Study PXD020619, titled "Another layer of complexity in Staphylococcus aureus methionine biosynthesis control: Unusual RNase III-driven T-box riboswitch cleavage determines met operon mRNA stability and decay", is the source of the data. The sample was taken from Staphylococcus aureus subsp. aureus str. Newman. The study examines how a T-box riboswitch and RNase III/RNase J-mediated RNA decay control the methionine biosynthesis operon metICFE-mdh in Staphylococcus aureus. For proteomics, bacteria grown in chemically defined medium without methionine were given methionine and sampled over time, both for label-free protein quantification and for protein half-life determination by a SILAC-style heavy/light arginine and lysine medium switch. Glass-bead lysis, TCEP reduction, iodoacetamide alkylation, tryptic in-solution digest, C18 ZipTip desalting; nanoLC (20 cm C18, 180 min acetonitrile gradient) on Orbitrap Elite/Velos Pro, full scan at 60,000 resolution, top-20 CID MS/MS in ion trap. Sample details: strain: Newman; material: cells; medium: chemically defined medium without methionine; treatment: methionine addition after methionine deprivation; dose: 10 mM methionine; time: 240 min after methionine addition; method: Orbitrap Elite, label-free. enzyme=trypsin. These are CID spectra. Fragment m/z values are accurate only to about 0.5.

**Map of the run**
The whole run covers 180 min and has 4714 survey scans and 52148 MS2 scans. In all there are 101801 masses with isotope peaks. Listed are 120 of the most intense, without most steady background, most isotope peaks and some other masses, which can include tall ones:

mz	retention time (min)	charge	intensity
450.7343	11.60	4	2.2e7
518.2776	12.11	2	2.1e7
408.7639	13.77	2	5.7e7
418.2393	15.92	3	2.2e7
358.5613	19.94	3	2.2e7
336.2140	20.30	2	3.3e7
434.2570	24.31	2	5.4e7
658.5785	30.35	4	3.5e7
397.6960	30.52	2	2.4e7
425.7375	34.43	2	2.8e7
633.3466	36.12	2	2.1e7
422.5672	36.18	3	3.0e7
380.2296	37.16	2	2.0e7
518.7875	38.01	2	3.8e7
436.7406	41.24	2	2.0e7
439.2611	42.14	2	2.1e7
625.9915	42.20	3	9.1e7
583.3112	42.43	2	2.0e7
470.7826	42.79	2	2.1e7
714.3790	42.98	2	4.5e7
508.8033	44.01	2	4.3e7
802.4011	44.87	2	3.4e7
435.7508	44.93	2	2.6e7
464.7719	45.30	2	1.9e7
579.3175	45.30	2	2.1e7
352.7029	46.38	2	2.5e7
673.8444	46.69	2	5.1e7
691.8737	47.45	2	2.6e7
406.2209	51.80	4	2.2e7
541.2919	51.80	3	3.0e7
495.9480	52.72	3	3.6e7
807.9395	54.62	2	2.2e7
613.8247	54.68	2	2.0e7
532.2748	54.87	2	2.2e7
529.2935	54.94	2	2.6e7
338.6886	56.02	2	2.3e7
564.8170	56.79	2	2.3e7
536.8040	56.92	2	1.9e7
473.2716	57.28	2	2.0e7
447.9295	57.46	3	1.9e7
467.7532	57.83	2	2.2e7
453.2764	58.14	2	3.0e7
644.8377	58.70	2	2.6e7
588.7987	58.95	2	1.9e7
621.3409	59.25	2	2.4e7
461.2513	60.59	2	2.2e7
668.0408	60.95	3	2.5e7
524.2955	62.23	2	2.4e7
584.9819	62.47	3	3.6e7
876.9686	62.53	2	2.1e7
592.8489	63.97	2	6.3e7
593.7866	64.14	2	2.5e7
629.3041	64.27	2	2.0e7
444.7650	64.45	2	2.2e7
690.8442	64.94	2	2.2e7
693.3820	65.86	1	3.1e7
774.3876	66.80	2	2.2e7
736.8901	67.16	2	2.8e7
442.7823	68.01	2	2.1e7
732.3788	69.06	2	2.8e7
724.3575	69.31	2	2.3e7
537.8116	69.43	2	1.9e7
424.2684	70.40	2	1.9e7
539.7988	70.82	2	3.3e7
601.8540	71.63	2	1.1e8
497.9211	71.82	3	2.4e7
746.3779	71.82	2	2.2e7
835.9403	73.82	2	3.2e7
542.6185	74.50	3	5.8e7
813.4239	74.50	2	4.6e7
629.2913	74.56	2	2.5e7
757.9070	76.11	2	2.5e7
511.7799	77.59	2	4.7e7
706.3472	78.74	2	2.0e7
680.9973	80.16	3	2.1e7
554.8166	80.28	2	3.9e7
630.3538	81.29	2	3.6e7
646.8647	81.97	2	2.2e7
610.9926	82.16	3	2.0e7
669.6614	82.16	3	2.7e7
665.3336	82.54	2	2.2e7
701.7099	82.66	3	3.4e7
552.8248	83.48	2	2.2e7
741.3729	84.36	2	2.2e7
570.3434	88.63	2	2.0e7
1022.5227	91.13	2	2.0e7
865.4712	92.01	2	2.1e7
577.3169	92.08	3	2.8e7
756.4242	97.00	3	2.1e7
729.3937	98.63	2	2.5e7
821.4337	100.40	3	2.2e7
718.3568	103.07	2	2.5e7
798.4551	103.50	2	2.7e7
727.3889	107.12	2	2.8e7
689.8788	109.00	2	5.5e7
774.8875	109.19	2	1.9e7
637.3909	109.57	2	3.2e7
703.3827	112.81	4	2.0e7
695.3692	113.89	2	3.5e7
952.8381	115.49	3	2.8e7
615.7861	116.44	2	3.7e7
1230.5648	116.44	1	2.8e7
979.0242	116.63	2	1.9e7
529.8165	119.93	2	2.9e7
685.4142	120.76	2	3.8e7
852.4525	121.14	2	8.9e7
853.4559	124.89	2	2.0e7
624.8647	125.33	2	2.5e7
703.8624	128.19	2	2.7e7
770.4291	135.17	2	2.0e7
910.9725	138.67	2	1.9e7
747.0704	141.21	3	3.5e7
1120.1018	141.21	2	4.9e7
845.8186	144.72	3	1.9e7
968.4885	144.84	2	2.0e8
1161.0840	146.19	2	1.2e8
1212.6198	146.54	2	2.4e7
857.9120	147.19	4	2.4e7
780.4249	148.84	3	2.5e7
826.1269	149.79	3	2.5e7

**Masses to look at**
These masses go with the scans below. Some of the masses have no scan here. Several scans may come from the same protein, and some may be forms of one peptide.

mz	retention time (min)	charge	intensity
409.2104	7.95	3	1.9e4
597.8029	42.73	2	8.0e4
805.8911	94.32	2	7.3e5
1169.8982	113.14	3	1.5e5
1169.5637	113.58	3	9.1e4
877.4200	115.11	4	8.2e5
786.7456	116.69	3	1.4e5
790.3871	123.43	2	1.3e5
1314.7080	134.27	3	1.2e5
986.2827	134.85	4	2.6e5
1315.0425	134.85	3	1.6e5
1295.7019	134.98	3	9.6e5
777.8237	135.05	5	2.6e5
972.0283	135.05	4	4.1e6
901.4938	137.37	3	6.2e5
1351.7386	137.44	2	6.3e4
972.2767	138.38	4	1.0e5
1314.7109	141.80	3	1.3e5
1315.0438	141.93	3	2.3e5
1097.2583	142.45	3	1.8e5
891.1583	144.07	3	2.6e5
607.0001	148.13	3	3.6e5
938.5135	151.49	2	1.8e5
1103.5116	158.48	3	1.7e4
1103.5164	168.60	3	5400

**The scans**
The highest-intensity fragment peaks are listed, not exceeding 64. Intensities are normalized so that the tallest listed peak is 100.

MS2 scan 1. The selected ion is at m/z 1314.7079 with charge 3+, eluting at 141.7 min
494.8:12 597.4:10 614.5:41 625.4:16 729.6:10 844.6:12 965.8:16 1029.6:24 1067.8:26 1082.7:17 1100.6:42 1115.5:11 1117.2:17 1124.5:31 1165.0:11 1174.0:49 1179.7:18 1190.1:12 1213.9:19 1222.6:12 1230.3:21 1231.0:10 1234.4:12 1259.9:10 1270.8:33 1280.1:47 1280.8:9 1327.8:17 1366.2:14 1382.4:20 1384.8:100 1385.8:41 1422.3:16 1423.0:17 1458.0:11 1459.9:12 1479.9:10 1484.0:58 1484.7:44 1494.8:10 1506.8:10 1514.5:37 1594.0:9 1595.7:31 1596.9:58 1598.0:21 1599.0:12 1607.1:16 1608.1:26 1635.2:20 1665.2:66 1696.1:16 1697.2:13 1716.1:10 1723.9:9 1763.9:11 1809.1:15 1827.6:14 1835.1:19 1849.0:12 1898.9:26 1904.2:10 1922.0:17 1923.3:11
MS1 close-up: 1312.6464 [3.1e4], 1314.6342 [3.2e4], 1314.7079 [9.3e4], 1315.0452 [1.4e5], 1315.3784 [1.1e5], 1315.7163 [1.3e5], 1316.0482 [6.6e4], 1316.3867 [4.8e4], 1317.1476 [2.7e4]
Possible peptides:
* (cam)-VAVAGGIKPDTIKDIVAESPDLVIVGGGIANADDPVEAAK - low
* VAVAGGIK(cam)PDTIKDIVAESPDLVIVGGGIANADDPVEAAK - very low
Protein: 3-hexulose-6-phosphate synthase (SAV0570, Q99W39), if the peptide is right
Fragment ions under the best match: 614.5 y6+ | 625.4 b7+ | 729.6 y7+ | 844.6 y8+ | 965.8 b10+ | 1029.6 y10+ | 1067.8 b21++ | 1082.7 y11-H2O+ | 1100.6 y11+ | 1124.5 b22++ | 1165.0 b23-H2O++ | 1174.0 b23++ | 1179.7 b12+ | 1213.9 y12+ | 1230.3 b24++ | 1270.8 y13+ | 1280.1 b25++ | 1327.8 y14+ | 1382.4 y28++ | 1384.8 y15+ | 1385.8 y15+ isotope | 1423.0 b14+ | 1484.0 y16+ | 1514.5 b31++ | 1595.7 y32++ | 1596.9 y17+ | 1598.0 y17+ isotope | 1607.1 a16+ | 1635.2 b16+ | 1665.2 b34++ | 1696.1 y18+ | 1697.2 y18+ isotope | 1716.1 y34++ | 1809.1 y19+ | 1827.6 b37++ | 1835.1 b18+ | 1898.9 b39++ | 1904.2 b19-H2O+ | 1922.0 b19+

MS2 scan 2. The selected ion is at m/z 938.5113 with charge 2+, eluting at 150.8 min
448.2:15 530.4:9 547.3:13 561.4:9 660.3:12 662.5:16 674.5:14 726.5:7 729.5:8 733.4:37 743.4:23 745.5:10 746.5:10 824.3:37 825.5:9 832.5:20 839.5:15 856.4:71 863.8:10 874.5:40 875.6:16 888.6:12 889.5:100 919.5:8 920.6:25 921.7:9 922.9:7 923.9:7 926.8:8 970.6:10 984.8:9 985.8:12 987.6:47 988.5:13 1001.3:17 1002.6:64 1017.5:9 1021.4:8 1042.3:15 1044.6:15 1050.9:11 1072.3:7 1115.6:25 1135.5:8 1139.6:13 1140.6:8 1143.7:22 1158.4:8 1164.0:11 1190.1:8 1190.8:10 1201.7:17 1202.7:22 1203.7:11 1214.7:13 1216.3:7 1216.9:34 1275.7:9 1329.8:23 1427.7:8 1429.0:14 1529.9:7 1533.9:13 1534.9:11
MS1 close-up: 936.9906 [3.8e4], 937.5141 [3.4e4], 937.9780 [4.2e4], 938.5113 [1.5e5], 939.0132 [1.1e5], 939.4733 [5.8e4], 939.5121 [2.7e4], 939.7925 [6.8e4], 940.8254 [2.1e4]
Possible peptides:
* (cam)-FGADVITILGVAEDASIK - moderate
Protein: 3-hexulose-6-phosphate synthase (SAV0570, Q99W39), if the peptide is right
Fragment ions: 448.2 b4+ | 547.3 b5+ | 660.3 b6+ | 662.5 y6+ | 733.4 y7+ | 743.4 b7-H2O+ | 832.5 y8+ | 856.4 b8-H2O+ | 874.5 b8+ | 875.6 b8+ isotope | 889.5 y9+ | 987.6 b9+ | 988.5 b9+ isotope | 1002.6 y10+ | 1044.6 b10+ | 1115.6 y11+ | 1143.7 b11+ | 1214.7 b12+ | 1216.9 y12+ | 1329.8 y13+ | 1429.0 y14+ | 1529.9 b15+

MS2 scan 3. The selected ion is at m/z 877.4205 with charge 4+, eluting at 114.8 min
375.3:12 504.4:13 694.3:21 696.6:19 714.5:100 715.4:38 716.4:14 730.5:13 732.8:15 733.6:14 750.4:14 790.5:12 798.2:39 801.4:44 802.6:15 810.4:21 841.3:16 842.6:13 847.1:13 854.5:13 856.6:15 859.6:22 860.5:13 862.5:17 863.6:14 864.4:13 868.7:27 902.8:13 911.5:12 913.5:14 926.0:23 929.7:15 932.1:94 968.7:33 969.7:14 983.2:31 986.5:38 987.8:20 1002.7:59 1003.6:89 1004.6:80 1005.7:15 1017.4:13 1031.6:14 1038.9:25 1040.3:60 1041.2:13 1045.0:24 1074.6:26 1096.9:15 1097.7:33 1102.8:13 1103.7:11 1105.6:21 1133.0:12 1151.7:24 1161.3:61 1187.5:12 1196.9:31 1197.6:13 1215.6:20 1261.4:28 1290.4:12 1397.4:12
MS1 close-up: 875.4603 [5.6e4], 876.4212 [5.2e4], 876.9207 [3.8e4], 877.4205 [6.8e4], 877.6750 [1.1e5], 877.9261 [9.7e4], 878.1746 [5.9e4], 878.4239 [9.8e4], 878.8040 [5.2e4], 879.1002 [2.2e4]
Possible peptides:
* AKELDEMGADYIAVHTGYDLQAEGQSPLESLR - high
Protein: 3-hexulose-6-phosphate synthase (SAV0570, Q99W39)
Fragment ions: 375.3 y3+ | 504.4 y4+ | 694.3 b19+++ | 714.5 y6+ | 715.4 y6+ isotope | 798.2 b22+++ | 801.4 y7+ | 802.6 y7+ isotope | 841.3 b23+++ | 911.5 y8-H2O+ | 929.7 y8+ | 983.2 b18++ | 986.5 y9+ | 1031.6 b19-H2O++ | 1040.3 b19++ | 1096.9 b20++ | 1161.3 b21++ | 1187.5 b22-H2O++ | 1196.9 b22++ | 1261.4 b23++ | 1397.4 b26++

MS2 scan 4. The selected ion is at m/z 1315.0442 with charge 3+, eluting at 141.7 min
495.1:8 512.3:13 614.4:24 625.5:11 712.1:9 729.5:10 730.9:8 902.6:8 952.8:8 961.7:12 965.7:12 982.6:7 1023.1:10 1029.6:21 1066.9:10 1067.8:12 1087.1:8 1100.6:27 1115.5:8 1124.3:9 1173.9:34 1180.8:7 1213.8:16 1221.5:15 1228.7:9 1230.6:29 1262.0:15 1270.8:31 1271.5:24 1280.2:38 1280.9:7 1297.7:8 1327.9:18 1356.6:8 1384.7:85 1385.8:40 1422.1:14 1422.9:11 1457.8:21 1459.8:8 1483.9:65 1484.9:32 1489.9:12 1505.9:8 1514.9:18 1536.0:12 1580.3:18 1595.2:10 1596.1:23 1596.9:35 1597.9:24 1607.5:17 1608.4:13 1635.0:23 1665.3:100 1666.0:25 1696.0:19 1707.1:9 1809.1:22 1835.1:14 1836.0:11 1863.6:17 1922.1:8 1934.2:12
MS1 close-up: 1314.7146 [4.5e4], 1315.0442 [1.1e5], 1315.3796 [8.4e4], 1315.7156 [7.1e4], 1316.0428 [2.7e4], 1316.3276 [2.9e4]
Possible peptides:
* VAVAGGIK(cm)PDTIKDIVAESPDLVIVGGGIANADDPVEAAK - very low
Protein: 3-hexulose-6-phosphate synthase (SAV0570, Q99W39), if the peptide is right
Fragment ions: 614.4 y6+ | 729.5 y7+ | 1029.6 y10+ | 1067.8 b11+ | 1100.6 y11+ | 1173.9 b23++ | 1180.8 b12+ | 1213.8 y12+ | 1270.8 y13+ | 1271.5 b25-H2O++ | 1280.2 b25++ | 1327.9 y14+ | 1384.7 y15+ | 1385.8 y15+ isotope | 1457.8 b30++ | 1483.9 y16+ | 1484.9 y16+ isotope | 1505.9 b31-H2O++ | 1514.9 b31++ | 1596.9 y17+ | 1597.9 y17+ isotope | 1665.3 b34++ | 1696.0 y18+ | 1707.1 b17+ | 1809.1 y19+ | 1863.6 b38++

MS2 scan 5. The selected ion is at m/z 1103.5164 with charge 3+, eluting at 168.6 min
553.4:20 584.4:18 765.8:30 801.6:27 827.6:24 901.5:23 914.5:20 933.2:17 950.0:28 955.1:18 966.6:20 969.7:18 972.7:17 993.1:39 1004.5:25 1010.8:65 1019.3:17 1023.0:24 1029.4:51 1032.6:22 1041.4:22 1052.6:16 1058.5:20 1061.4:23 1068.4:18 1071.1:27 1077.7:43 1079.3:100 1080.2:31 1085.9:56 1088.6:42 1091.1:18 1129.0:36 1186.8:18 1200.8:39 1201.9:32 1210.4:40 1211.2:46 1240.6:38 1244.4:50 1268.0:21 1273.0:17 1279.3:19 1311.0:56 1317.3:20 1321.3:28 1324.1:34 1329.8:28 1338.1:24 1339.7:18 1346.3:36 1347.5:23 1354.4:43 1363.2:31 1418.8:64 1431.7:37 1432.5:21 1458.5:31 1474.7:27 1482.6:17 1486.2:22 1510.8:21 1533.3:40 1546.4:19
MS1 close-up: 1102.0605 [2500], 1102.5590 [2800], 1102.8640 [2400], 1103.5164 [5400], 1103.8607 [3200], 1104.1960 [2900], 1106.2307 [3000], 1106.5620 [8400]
Possible peptides: no peptide assigned

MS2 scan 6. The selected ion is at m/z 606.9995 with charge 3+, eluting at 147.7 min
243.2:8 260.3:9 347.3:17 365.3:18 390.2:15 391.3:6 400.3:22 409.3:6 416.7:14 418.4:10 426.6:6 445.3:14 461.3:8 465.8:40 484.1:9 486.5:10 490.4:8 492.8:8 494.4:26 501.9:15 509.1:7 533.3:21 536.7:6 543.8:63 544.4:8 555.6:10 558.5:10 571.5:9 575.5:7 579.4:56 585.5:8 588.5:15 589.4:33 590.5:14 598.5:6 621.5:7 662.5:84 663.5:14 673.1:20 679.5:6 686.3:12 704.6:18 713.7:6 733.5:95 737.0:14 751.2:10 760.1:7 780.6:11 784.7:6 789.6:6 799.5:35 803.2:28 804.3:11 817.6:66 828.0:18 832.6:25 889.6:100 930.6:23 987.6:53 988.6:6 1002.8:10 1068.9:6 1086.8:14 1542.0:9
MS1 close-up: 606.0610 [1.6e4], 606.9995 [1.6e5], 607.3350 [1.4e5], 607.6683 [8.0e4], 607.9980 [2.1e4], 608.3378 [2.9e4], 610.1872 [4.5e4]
Possible peptides:
* FGADVITILGVAEDASIK - very high
Protein: 3-hexulose-6-phosphate synthase (SAV0570, Q99W39)
Fragment ions: 260.3 y2+ | 347.3 y3+ | 391.3 b4+ | 400.3 y4-H2O+ | 409.3 b8++ | 416.7 y8++ | 418.4 y4+ | 445.3 y9++ | 465.8 b9++ | 490.4 b5+ | 494.4 b10++ | 501.9 y10++ | 533.3 y5+ | 543.8 b11++ | 558.5 y11++ | 575.5 a6+ | 579.4 b12++ | 662.5 y6+ | 663.5 y6+ isotope | 704.6 b7+ | 733.5 y7+ | 737.0 b15++ | 780.6 b16++ | 789.6 a8+ | 817.6 b8+ | 832.6 y8+ | 889.6 y9+ | 930.6 b9+ | 987.6 b10+ | 988.6 b10+ isotope | 1002.8 y10+ | 1068.9 b11-H2O+ | 1086.8 b11+

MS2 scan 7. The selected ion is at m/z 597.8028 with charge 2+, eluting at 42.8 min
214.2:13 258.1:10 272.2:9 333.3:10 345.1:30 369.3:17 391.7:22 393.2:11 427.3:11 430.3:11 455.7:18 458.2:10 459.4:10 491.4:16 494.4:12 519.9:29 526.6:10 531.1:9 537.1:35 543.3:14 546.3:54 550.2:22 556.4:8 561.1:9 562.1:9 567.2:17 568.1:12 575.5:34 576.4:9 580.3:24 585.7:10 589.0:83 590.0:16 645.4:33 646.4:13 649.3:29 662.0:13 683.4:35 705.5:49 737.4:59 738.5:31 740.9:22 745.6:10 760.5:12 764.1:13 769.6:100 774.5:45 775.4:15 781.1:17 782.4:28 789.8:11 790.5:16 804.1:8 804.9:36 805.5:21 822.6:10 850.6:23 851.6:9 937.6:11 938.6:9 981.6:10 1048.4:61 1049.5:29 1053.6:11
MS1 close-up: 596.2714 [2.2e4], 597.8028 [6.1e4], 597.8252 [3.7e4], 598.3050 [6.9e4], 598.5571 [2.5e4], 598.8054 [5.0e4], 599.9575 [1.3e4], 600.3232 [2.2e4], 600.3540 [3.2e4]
Possible peptides:
* AADYEVSQAIK - very high
Protein: 3-hexulose-6-phosphate synthase (SAV0570, Q99W39)
Fragment ions: 258.1 b3+ | 393.2 a4+ | 459.4 y4+ | 546.3 y5+ | 550.2 b5+ | 589.0 prec-H2O++ | 645.4 y6+ | 646.4 y6+ isotope | 649.3 b6+ | 774.5 y7+ | 775.4 y7+ isotope | 937.6 y8+ | 1048.4 b10+ | 1049.5 b10+ isotope

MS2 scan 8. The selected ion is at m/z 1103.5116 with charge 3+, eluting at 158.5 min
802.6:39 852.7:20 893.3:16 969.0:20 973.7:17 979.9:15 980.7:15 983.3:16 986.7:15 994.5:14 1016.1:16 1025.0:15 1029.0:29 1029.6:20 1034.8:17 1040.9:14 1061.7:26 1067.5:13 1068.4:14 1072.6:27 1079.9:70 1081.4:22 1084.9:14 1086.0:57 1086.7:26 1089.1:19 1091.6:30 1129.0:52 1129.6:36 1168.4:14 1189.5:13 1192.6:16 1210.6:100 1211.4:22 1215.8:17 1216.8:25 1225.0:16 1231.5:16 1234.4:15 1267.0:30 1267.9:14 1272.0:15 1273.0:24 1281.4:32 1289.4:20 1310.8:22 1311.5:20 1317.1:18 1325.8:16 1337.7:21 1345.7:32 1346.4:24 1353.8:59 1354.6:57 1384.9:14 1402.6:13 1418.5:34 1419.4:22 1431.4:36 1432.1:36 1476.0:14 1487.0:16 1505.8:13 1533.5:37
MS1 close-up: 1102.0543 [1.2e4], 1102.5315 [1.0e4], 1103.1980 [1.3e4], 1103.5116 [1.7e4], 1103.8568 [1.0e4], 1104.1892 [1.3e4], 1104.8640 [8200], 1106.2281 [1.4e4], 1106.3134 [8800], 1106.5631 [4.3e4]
Possible peptides: unknown

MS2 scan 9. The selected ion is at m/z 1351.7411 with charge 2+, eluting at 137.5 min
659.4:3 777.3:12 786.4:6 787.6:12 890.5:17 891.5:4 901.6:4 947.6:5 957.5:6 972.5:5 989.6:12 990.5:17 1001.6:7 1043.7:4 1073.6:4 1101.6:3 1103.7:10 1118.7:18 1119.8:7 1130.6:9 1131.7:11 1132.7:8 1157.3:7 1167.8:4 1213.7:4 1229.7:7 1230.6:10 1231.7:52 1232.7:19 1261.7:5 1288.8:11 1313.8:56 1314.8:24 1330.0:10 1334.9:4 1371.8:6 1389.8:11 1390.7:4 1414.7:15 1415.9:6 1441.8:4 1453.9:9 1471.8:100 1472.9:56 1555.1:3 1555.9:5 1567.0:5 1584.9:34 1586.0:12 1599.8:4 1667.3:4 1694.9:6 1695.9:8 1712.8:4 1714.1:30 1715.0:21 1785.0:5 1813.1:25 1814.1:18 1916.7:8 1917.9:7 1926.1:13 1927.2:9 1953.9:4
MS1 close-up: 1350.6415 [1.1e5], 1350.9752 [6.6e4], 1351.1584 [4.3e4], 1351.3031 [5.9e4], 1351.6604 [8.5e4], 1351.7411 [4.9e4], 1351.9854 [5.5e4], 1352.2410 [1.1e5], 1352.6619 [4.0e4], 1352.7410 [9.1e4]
Possible peptides:
* (cam)-VKDYVDIVEIGTPIIYNEGLPAVK - very low
* VK(cam)DYVDIVEIGTPIIYNEGLPAVK - very low
Protein: 3-hexulose-6-phosphate synthase (SAV0570, Q99W39), if the peptide is right
Fragment ions under the best match: 777.3 b6+ | 890.5 b7+ | 891.5 b7+ isotope | 989.6 b8+ | 990.5 y9+ | 1101.6 b9-NH3+ | 1103.7 y10+ | 1118.7 b9+ | 1119.8 b9+ isotope | 1213.7 b10-H2O+ | 1231.7 b10+ | 1232.7 b10+ isotope | 1288.8 b11+ | 1313.8 y12+ | 1314.8 y12+ isotope | 1371.8 b12-H2O+ | 1389.8 b12+ | 1390.7 b12+ isotope | 1414.7 y13+ | 1415.9 y13+ isotope | 1453.9 y14-H2O+ | 1471.8 y14+ | 1472.9 y14+ isotope | 1567.0 y15-H2O+ | 1584.9 y15+ | 1586.0 y15+ isotope | 1694.9 b15-H2O+ | 1695.9 b15-NH3+ | 1714.1 y16+ | 1715.0 y16+ isotope | 1813.1 y17+ | 1814.1 y17+ isotope | 1926.1 y18+ | 1927.2 y18+ isotope

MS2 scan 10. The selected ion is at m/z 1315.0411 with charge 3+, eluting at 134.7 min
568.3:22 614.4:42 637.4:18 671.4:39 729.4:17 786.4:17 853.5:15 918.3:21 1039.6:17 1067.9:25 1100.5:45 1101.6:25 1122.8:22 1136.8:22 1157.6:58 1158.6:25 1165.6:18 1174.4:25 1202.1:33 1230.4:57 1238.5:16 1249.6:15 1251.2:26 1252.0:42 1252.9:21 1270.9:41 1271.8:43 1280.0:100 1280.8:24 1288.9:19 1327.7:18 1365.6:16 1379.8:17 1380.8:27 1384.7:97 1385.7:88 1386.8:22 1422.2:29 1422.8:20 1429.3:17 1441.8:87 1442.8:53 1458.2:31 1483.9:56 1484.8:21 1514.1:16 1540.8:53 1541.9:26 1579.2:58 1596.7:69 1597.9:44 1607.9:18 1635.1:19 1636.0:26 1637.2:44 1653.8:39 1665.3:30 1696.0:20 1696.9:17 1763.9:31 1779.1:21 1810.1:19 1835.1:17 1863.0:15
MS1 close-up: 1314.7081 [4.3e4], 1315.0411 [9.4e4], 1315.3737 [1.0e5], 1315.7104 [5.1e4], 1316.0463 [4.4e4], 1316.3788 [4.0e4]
Possible peptides: none found

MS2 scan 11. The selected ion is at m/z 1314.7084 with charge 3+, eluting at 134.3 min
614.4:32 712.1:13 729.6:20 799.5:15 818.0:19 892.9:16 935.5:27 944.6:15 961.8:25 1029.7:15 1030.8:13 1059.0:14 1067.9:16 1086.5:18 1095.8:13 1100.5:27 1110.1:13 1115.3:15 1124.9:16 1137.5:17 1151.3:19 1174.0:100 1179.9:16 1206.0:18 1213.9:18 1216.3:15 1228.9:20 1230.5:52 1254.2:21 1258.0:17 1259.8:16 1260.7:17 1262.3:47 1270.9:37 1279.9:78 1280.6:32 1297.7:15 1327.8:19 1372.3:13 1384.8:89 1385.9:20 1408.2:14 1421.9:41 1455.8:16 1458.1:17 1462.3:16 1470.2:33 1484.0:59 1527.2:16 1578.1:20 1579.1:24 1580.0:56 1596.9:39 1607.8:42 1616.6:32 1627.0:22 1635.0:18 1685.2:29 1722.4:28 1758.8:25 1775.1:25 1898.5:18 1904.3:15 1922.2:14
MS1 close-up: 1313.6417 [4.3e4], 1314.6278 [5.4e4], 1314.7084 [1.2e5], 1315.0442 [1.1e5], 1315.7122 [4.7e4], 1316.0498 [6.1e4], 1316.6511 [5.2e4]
Possible peptides:
* VAVAGGIK(cam)PDTIKDIVAESPDLVIVGGGIANADDPVEAAK - very low
* (cam)-VAVAGGIKPDTIKDIVAESPDLVIVGGGIANADDPVEAAK - very low
* VAVAGGIKPDTIK(cam)DIVAESPDLVIVGGGIANADDPVEAAK - very low
* VAVAGGIKPD(cam)TIKDIVAESPDLVIVGGGIANADDPVEAAK - very low
Protein: 3-hexulose-6-phosphate synthase (SAV0570, Q99W39), if the peptide is right
Fragment ions under the best match: 614.4 y6+ | 712.1 b14++ | 729.6 y7+ | 818.0 b16++ | 961.8 b19++ | 1029.7 y10+ | 1067.9 b21++ | 1100.5 y11+ | 1115.3 b22-H2O++ | 1174.0 b23++ | 1179.9 b12+ | 1213.9 y12+ | 1230.5 b24++ | 1260.7 y26++ | 1270.9 y13+ | 1279.9 b25++ | 1327.8 y14+ | 1384.8 y15+ | 1385.9 y15+ isotope | 1421.9 b29++ | 1484.0 y16+ | 1596.9 y17+ | 1607.8 b33++ | 1635.0 b16+ | 1898.5 b39++ | 1922.2 b19+ or y39++

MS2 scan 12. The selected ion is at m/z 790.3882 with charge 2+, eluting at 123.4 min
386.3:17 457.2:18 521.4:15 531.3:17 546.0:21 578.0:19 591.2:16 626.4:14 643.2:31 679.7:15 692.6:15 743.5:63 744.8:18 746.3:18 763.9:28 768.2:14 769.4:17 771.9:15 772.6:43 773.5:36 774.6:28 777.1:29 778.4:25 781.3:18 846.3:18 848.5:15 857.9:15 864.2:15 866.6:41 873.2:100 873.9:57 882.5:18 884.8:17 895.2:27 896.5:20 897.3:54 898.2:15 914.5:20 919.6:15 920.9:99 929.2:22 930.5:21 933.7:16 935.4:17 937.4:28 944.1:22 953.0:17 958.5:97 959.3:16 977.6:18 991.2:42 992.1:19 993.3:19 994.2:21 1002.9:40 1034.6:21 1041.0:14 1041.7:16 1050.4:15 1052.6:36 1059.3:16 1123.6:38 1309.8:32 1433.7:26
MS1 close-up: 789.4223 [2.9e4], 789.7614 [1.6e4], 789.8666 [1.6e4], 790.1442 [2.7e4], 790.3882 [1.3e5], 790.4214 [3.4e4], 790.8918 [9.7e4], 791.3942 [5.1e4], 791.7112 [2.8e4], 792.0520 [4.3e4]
Relative to scan 7, this peptide measures about 385.17 Da heavier. Shared peaks include scan 7's y8+. Moved by the same mass: scan 7's b3+ to 643.2 (b6+ here), b5+ to 935.4 (b8+ here), b6+ to 1034.6 (b9+ here), b10+ to 1433.7 (b13+ here).
Possible peptides:
* (+26)-IMDAADYEVSQAIK - moderate
Protein: 3-hexulose-6-phosphate synthase (SAV0570, Q99W39), if the peptide is right
Fragment ions: 386.3 b3+ | 457.2 b4+ | 643.2 b6+ | 781.3 prec-H2O++ | 919.6 y8-H2O+ | 935.4 b8+ | 937.4 y8+ | 1034.6 b9+ | 1052.6 y9+ | 1123.6 y10+ | 1309.8 y12+ | 1433.7 b13+

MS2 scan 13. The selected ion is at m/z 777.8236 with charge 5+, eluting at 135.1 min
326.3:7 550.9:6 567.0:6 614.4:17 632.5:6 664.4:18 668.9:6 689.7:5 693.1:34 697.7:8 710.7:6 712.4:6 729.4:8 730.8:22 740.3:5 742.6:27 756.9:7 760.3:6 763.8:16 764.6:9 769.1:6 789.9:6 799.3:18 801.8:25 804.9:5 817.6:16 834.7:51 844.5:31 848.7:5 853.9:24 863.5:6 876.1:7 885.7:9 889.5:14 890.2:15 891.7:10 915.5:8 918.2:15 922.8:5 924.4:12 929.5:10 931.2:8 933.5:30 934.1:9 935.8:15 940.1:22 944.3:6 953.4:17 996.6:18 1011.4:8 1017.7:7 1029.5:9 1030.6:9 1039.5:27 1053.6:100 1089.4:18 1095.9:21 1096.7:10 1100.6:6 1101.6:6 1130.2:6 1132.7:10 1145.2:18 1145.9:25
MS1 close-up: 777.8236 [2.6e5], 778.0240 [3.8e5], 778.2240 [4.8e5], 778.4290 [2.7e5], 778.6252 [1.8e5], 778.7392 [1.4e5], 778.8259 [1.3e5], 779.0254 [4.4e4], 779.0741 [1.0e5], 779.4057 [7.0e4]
Possible peptides:
* VAVAGGIKPDTIKDIVAESPDLVIVGGGIANADDPVEAAK - high
Protein: 3-hexulose-6-phosphate synthase (SAV0570, Q99W39)
Fragment ions: 550.9 y11++ | 614.4 y6+ | 664.4 y14++ | 693.1 b21+++ or y15++ | 712.4 y7-NH3+ | 729.4 y7+ | 742.6 y16++ | 834.7 b25+++ | 844.5 y8+ | 848.7 y18++ | 889.5 b18++ | 891.7 b28+++ or b10-NH3+ | 915.5 y9+ | 929.5 b29+++ | 933.5 b19++ | 1011.4 y21++ or y10-H2O+ | 1029.5 y10+ | 1039.5 b21++ | 1095.9 b22++ | 1100.6 y11+ | 1145.2 b23++

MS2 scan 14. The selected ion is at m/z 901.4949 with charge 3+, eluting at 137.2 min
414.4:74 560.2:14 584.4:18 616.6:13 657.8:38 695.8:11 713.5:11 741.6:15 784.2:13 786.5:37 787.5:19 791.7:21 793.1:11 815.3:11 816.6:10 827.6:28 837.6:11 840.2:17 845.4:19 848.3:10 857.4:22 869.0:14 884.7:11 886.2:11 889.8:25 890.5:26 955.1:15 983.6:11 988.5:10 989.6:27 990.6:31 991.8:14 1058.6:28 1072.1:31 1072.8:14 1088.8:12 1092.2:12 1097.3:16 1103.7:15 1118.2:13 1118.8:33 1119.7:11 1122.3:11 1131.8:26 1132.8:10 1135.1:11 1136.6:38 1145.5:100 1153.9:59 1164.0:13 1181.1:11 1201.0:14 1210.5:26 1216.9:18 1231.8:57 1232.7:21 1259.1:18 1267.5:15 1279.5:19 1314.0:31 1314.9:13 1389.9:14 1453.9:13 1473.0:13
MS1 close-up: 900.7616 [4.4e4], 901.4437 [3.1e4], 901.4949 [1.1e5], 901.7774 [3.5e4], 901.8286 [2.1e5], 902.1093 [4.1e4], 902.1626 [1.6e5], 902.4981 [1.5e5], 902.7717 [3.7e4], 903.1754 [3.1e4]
Possible peptides: no peptide assigned

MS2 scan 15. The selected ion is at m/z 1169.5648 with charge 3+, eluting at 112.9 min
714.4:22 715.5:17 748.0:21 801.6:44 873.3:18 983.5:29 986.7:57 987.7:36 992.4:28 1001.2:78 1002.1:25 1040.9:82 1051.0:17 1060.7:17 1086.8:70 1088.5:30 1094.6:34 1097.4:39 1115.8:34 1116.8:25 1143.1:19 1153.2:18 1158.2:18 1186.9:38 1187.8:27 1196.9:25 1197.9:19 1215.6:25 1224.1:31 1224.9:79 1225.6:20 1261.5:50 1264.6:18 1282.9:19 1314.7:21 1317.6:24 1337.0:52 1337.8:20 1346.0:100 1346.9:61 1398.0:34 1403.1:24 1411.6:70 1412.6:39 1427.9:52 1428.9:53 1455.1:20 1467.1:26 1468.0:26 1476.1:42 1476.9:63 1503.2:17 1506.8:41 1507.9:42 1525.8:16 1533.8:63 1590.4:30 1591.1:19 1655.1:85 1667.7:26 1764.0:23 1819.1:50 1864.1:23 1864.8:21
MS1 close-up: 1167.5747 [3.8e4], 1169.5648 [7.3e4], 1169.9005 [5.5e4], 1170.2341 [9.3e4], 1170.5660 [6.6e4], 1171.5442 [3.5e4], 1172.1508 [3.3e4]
Same neutral mass as scan 3, in a different charge state, but 2 min earlier. The peaks in common include scan 3's b22++, b23++, y7+ and y9+.
Possible peptides:
* AKELDEMGADYIAVHTGYDLQAEGQSPLESLR - very high
Protein: 3-hexulose-6-phosphate synthase (SAV0570, Q99W39)
Fragment ions: 714.4 y6+ or y13++ | 801.6 y7+ | 873.3 b16++ or y16-H2O++ | 986.7 y9+ | 987.7 y9+ isotope | 1001.2 y18++ | 1040.9 b19++ | 1060.7 b10+ | 1097.4 b20++ | 1115.8 y10+ | 1116.8 y10+ isotope | 1186.9 y11+ | 1187.8 y11+ isotope | 1196.9 b22++ | 1224.1 y22++ | 1261.5 b23++ | 1314.7 y12+ | 1317.6 y24++ | 1337.0 b12+ or y25-H2O++ | 1346.0 y25++ | 1411.6 y26++ | 1427.9 y13+ | 1428.9 y13+ isotope | 1476.1 y27++ | 1506.8 b14+ | 1507.9 b14+ isotope | 1864.1 y17+

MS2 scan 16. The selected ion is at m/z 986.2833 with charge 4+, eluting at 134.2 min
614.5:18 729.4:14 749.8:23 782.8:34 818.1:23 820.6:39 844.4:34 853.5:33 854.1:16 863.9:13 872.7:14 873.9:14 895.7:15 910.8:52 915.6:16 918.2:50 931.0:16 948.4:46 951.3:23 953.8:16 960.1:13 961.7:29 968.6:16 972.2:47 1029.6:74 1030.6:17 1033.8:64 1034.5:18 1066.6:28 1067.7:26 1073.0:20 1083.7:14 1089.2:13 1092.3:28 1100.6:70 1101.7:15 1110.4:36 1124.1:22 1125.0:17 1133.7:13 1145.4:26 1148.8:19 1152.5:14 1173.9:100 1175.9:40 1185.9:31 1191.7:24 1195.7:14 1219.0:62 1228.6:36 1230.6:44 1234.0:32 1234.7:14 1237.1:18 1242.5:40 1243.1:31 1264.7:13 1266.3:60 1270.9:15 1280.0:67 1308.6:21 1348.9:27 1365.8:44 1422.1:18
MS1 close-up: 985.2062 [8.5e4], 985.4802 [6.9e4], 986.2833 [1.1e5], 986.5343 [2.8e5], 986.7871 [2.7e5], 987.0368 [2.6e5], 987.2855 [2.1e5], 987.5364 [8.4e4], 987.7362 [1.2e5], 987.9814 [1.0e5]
Possible peptides:
* VAVAGGIK(cam)PDTIKDIVAESPDLVIVGGGIANADDPVEAAK - very low
* VAVAGGIKPD(cam)TIKDIVAESPDLVIVGGGIANADDPVEAAK - very low
* VAVAGGIKPDTIK(cam)DIVAESPDLVIVGGGIANADDPVEAAK - very low
* (cam)-VAVAGGIKPDTIKDIVAESPDLVIVGGGIANADDPVEAAK - very low
Protein: 3-hexulose-6-phosphate synthase (SAV0570, Q99W39), if the peptide is right
Fragment ions under the best match: 614.5 y6+ | 729.4 y7+ | 818.1 b16++ | 820.6 b24+++ | 844.4 y8+ | 853.5 b17++ or b25+++ | 910.8 b28+++ | 915.6 y9+ | 918.2 b18++ | 961.7 b19++ | 972.2 b30+++ | 1029.6 y10+ | 1030.6 y10+ isotope | 1033.8 b32+++ | 1066.6 b11+ | 1100.6 y11+ | 1101.7 y11+ isotope | 1124.1 b22++ | 1173.9 b23++ | 1175.9 b36+++ | 1219.0 b37+++ | 1230.6 b24++ | 1242.5 b38+++ | 1266.3 b39+++ | 1270.9 b25-H2O++ or y13+ | 1280.0 b25++ | 1308.6 b26++ | 1422.1 b29++

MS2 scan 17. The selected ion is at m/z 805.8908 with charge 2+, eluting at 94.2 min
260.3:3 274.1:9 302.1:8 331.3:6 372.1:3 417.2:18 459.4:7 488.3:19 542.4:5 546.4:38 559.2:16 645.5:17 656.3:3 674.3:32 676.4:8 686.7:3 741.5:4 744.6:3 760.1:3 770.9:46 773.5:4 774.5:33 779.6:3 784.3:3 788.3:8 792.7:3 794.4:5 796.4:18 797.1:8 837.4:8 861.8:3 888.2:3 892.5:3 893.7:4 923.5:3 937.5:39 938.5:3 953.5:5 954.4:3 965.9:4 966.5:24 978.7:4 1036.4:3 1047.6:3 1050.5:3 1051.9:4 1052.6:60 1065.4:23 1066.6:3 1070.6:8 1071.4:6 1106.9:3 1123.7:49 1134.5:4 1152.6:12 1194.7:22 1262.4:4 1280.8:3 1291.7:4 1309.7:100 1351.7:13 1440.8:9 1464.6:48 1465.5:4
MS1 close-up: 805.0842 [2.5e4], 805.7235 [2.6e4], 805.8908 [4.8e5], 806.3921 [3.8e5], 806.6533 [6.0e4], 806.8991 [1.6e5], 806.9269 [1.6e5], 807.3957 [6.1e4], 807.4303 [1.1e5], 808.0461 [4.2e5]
Against scan 7, this peptide measures about 416.18 Da heavier. Shared peaks include scan 7's y4+, y5+, y6+, y7+ and y8+. Moved by the same mass: that scan's b3+ to 674.3 (b6+ here), b5+ to 966.5 (b8+ here), b6+ to 1065.4 (b9+ here), b10+ to 1464.6 (b13+ here).
Possible peptides:
* (cam)-IMDAADYEVSQAIK - high
Protein: 3-hexulose-6-phosphate synthase (SAV0570, Q99W39)
Fragment ions: 260.3 y2+ | 274.1 a2+ | 302.1 b2+ | 331.3 y3+ | 417.2 b3+ | 459.4 y4+ | 488.3 b4+ | 546.4 y5+ | 559.2 b5+ | 645.5 y6+ | 656.3 b6-H2O+ | 674.3 b6+ | 774.5 y7+ | 797.1 prec-H2O++ | 837.4 b7+ | 937.5 y8+ | 966.5 b8+ | 1047.6 b9-H2O+ | 1052.6 y9+ | 1065.4 b9+ | 1066.6 b9+ isotope | 1123.7 y10+ | 1134.5 b10-H2O+ | 1152.6 b10+ | 1194.7 y11+ | 1291.7 y12-H2O+ | 1309.7 y12+ | 1351.7 b12+ | 1440.8 y13+ | 1464.6 b13+ | 1465.5 b13+ isotope

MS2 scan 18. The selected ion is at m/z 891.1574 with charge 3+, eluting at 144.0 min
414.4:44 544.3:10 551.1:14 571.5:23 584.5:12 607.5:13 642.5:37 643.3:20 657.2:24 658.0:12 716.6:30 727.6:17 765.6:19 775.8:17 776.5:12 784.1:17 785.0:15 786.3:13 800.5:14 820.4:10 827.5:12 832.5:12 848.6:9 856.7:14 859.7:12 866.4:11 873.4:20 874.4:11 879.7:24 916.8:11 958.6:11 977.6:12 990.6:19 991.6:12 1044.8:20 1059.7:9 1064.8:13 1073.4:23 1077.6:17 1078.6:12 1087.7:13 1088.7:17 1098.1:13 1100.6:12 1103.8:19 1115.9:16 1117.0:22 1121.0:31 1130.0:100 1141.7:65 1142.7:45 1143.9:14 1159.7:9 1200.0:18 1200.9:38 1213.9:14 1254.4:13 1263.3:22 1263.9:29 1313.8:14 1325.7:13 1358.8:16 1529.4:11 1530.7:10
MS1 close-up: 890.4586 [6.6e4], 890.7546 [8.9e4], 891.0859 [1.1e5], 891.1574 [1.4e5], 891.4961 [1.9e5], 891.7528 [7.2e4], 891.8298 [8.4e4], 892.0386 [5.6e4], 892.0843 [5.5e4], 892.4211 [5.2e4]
Possible peptides:
* (+26)-VKDYVDIVEIGTPIIYNEGLPAVK - moderate
Protein: 3-hexulose-6-phosphate synthase (SAV0570, Q99W39), if the peptide is right
Fragment ions: 414.4 y4+ | 544.3 b9++ | 584.5 y6+ | 827.5 y8+ | 859.7 b7+ | 958.6 b8+ | 990.6 y9+ | 991.6 y9+ isotope | 1044.8 b18++ | 1059.7 a9+ | 1073.4 b19++ | 1087.7 b9+ | 1103.8 y10+ | 1121.0 b20-H2O++ | 1130.0 b20++ | 1200.9 b10+ | 1213.9 b22++ | 1254.4 b23-H2O++ | 1263.3 b23++ | 1313.8 y12+ | 1358.8 b12+

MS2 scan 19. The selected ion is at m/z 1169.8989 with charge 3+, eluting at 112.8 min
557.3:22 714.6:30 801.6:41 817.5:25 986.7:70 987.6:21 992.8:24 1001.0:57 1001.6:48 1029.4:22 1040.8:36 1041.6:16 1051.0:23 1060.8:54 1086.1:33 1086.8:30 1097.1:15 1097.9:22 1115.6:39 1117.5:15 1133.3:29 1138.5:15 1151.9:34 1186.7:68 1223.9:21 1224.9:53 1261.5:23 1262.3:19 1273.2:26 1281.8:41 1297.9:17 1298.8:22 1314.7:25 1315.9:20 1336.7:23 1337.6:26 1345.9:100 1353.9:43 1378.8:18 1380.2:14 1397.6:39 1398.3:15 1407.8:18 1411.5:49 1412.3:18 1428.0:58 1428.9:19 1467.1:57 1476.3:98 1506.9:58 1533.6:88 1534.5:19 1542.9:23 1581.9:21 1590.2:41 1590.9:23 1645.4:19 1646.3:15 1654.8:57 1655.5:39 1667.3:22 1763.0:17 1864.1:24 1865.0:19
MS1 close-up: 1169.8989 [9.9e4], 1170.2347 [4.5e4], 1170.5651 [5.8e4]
Against scan 15, this peptide measures about 1.00 Da heavier. Shared peaks include that scan's b20++, b23++, y7+, y9+, y10+, y11+, y18++ and y27++.
Possible peptides:
* AKELDEMGADYIAVHTGYDLQ(deam)AEGQSPLESLR - moderate
Protein: 3-hexulose-6-phosphate synthase (SAV0570, Q99W39), if the peptide is right
Fragment ions: 557.3 b5+ | 714.6 y6+ | 801.6 y7+ | 817.5 b7+ | 986.7 y9+ | 987.6 y9+ isotope | 992.8 y18-H2O++ | 1001.6 y18++ | 1040.8 b19++ | 1060.8 y29+++ or b10+ | 1086.8 y20++ | 1097.1 b20++ | 1115.6 y10+ | 1186.7 y11+ | 1224.9 y22++ | 1261.5 b23++ | 1273.2 y23-H2O++ | 1298.8 y12-NH3+ | 1336.7 b12+ | 1397.6 b26++ | 1407.8 b13+ | 1428.9 y13+ | 1476.3 y27++ | 1506.9 b14+ | 1590.2 y29++ | 1654.8 y30++ | 1667.3 b31++

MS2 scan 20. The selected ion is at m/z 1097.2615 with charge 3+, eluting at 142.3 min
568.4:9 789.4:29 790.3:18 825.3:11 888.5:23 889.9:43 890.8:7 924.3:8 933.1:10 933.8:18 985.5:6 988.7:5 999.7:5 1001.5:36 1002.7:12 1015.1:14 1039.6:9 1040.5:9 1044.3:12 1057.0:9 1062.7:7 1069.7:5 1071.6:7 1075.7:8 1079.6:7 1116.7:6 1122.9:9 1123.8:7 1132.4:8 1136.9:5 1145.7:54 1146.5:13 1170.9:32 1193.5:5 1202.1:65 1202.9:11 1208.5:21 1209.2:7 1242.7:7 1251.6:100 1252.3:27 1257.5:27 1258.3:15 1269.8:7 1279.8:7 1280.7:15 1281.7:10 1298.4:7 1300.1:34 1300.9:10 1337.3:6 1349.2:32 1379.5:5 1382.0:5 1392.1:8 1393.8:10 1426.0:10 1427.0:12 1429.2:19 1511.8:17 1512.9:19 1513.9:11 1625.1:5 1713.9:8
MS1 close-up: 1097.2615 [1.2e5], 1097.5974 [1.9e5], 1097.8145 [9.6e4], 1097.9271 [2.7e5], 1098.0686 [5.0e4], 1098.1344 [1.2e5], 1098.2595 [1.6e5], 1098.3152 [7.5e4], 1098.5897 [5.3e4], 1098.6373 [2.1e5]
Possible peptides:
* VAVAGGIKPDTIKDIVAESPDLVIVGGGIANADD - high
Protein: 3-hexulose-6-phosphate synthase (SAV0570, Q99W39)
Fragment ions: 568.4 b7+ | 789.4 y9+ | 790.3 y9+ isotope | 825.3 b17++ | 888.5 y10+ | 889.9 b18++ | 924.3 b19-H2O++ | 933.1 b19++ | 1001.5 y11+ | 1002.7 y11+ isotope | 1075.7 y22-H2O++ | 1122.9 b12+ | 1123.8 b12+ isotope | 1202.1 b24++ | 1251.6 b25++ | 1279.8 b26++ | 1426.0 y15+ | 1429.2 b30++ | 1512.9 y16+ | 1513.9 y16+ isotope

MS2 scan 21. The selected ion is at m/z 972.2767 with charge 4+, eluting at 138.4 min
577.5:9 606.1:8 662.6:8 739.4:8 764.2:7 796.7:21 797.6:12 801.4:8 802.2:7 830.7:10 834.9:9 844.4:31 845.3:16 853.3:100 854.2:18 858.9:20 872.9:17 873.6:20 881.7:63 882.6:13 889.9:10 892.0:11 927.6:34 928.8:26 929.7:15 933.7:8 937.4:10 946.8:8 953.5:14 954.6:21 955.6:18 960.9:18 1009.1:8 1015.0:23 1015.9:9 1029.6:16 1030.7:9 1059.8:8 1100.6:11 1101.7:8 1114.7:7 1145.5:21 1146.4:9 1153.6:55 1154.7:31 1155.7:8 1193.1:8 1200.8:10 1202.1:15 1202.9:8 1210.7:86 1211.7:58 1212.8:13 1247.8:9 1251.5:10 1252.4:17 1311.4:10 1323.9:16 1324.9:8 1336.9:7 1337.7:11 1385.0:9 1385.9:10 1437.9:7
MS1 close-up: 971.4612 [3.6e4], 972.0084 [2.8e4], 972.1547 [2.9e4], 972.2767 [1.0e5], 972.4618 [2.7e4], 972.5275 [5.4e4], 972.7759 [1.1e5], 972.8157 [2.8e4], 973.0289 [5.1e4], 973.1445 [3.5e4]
Possible peptides: not identified

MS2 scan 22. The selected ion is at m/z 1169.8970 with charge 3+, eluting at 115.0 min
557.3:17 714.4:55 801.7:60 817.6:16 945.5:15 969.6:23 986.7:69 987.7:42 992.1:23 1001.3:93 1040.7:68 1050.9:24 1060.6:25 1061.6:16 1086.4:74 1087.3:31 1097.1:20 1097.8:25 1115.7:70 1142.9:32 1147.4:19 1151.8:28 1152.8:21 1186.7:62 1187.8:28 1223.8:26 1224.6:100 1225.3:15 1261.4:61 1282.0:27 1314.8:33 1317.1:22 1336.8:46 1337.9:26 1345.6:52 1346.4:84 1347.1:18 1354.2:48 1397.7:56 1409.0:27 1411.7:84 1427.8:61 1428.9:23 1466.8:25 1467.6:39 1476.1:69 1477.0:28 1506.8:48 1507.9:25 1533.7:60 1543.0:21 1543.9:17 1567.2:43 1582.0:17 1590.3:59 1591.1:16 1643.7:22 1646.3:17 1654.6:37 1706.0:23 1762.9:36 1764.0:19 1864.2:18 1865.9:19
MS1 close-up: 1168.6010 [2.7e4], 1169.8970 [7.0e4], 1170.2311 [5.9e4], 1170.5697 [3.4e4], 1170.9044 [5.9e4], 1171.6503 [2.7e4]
Against scan 15, the neutral mass is about 1.00 Da heavier. Shared peaks include scan 15's y7+, y9+, y10+, y11+, y22++, y25++, y26++ and y27++.
Possible peptides:
* AKELDEMGADYIAVHTGYDLQ(deam)AEGQSPLESLR - moderate
Protein: 3-hexulose-6-phosphate synthase (SAV0570, Q99W39), if the peptide is right
Fragment ions: 557.3 b5+ | 714.4 y6+ | 801.7 y7+ | 817.6 b7+ | 945.5 b9+ | 969.6 y9-NH3+ | 986.7 y9+ | 987.7 y9+ isotope | 1040.7 b19++ | 1050.9 y19++ | 1060.6 b10+ | 1061.6 b10+ isotope | 1086.4 y20++ | 1097.1 b20++ | 1115.7 y10+ | 1186.7 y11+ | 1187.8 y11+ isotope | 1223.8 b11+ | 1224.6 y22++ | 1261.4 b23++ | 1336.8 b12+ | 1337.9 b12+ isotope | 1346.4 y25++ | 1354.2 b25++ | 1397.7 b26++ | 1411.7 y26++ | 1476.1 y27++ | 1506.8 b14+ | 1507.9 b14+ isotope | 1533.7 y28++ | 1567.2 b29++ | 1590.3 y29++ | 1643.7 b15+

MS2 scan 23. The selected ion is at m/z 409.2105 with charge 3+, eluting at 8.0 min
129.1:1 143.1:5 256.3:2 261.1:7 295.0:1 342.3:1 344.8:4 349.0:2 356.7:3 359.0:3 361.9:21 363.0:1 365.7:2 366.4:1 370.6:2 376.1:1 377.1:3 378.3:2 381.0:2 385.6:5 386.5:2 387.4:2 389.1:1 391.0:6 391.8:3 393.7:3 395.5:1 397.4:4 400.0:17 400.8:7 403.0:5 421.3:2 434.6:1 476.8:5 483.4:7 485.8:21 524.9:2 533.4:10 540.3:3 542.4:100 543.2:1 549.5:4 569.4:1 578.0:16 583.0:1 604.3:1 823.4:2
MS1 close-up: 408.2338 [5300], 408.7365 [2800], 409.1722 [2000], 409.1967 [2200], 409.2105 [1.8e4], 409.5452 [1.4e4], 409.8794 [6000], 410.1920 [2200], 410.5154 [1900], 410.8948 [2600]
Possible peptides:
* AAIEEAHKN(deam)NK - high
Protein: 3-hexulose-6-phosphate synthase (SAV0570, Q99W39)
Fragment ions: 143.1 b2+ | 256.3 b3+ | 261.1 y2+ | 356.7 y6++ | 361.9 b7++ | 483.4 b9++ | 485.8 y8++ | 533.4 y9-H2O++ | 540.3 b10++ | 542.4 y9++ | 578.0 y10++ | 823.4 y7-H2O+

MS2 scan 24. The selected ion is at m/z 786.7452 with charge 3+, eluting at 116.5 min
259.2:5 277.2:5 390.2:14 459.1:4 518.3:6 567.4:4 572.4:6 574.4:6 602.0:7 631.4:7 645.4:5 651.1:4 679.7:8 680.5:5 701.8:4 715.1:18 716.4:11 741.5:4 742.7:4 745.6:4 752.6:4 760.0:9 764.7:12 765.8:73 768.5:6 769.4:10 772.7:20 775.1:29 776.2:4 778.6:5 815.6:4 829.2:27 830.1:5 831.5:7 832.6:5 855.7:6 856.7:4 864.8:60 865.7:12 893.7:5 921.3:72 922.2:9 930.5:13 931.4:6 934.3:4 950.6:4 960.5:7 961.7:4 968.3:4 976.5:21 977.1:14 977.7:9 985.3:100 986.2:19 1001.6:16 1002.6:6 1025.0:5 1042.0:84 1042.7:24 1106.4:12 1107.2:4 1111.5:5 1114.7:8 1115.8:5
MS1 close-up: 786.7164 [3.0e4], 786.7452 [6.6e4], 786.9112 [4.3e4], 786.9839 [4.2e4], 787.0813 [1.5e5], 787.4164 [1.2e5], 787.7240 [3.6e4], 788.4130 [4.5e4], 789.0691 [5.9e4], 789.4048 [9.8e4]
Possible peptides:
* M(ox)ELQLAIDLLNKEDAAELANK - very high
Protein: 3-hexulose-6-phosphate synthase (SAV0570, Q99W39)
Fragment ions: 277.2 b2+ | 390.2 b3+ | 518.3 b4+ | 574.4 y5+ | 602.0 y11++ | 631.4 b5+ | 645.4 y6+ | 715.1 y13++ | 716.4 y7+ | 764.7 b13++ | 772.7 y14++ | 815.6 b7+ | 829.2 y15++ | 831.5 y8+ | 832.6 y8+ isotope | 864.8 y16++ | 921.3 y17++ | 930.5 b8+ | 931.4 b8+ isotope | 960.5 y9+ | 961.7 y9+ isotope | 985.3 y18++ | 1042.0 y19++ | 1106.4 y20++ or b20++

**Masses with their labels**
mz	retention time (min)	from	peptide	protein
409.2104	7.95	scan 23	AAIEEAHKN(deam)NK	SAV0570
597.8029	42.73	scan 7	AADYEVSQAIK	SAV0570
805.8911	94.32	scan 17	(cam)-IMDAADYEVSQAIK	SAV0570
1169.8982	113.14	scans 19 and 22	AKELDEMGADYIAVHTGYDLQ(deam)AEGQSPLESLR (uncertain)	SAV0570, if the peptide is right
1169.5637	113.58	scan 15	AKELDEMGADYIAVHTGYDLQAEGQSPLESLR	SAV0570
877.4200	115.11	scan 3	AKELDEMGADYIAVHTGYDLQAEGQSPLESLR	SAV0570
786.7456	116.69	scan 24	M(ox)ELQLAIDLLNKEDAAELANK	SAV0570
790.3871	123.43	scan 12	(+26)-IMDAADYEVSQAIK (uncertain)	SAV0570, if the peptide is right
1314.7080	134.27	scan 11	VAVAGGIK(cam)PDTIKDIVAESPDLVIVGGGIANADDPVEAAK (only a guess)	SAV0570, if the peptide is right
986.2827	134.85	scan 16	VAVAGGIK(cam)PDTIKDIVAESPDLVIVGGGIANADDPVEAAK (only a guess)	SAV0570, if the peptide is right
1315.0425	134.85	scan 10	unknown	-
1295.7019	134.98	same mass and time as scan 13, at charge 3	VAVAGGIKPDTIKDIVAESPDLVIVGGGIANADDPVEAAK	SAV0570
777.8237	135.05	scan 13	VAVAGGIKPDTIKDIVAESPDLVIVGGGIANADDPVEAAK	SAV0570
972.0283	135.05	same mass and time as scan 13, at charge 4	VAVAGGIKPDTIKDIVAESPDLVIVGGGIANADDPVEAAK	SAV0570
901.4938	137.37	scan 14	unknown	-
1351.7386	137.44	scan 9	(cam)-VKDYVDIVEIGTPIIYNEGLPAVK (only a guess)	SAV0570, if the peptide is right
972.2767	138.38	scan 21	unknown	-
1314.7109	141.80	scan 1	(cam)-VAVAGGIKPDTIKDIVAESPDLVIVGGGIANADDPVEAAK (only a guess)	SAV0570, if the peptide is right
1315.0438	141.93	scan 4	VAVAGGIK(cm)PDTIKDIVAESPDLVIVGGGIANADDPVEAAK (only a guess)	SAV0570, if the peptide is right
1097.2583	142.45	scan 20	VAVAGGIKPDTIKDIVAESPDLVIVGGGIANADD	SAV0570
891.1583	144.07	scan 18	(+26)-VKDYVDIVEIGTPIIYNEGLPAVK (uncertain)	SAV0570, if the peptide is right
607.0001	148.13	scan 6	FGADVITILGVAEDASIK	SAV0570
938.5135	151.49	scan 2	(cam)-FGADVITILGVAEDASIK (uncertain)	SAV0570, if the peptide is right
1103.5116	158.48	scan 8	unknown	-
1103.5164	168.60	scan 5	unknown	-

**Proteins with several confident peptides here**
- Scans 3, 6, 7, 13, 15, 17, 20, 23 and 24: 8 peptides of 3-hexulose-6-phosphate synthase (SAV0570, Q99W39). These scans cover residues 1-21, 62-104, 120-151 and 162-201 of its 210 residues. Scans 1, 2, 4, 9, 11, 12, 16, 18, 19 and 22 may belong here too.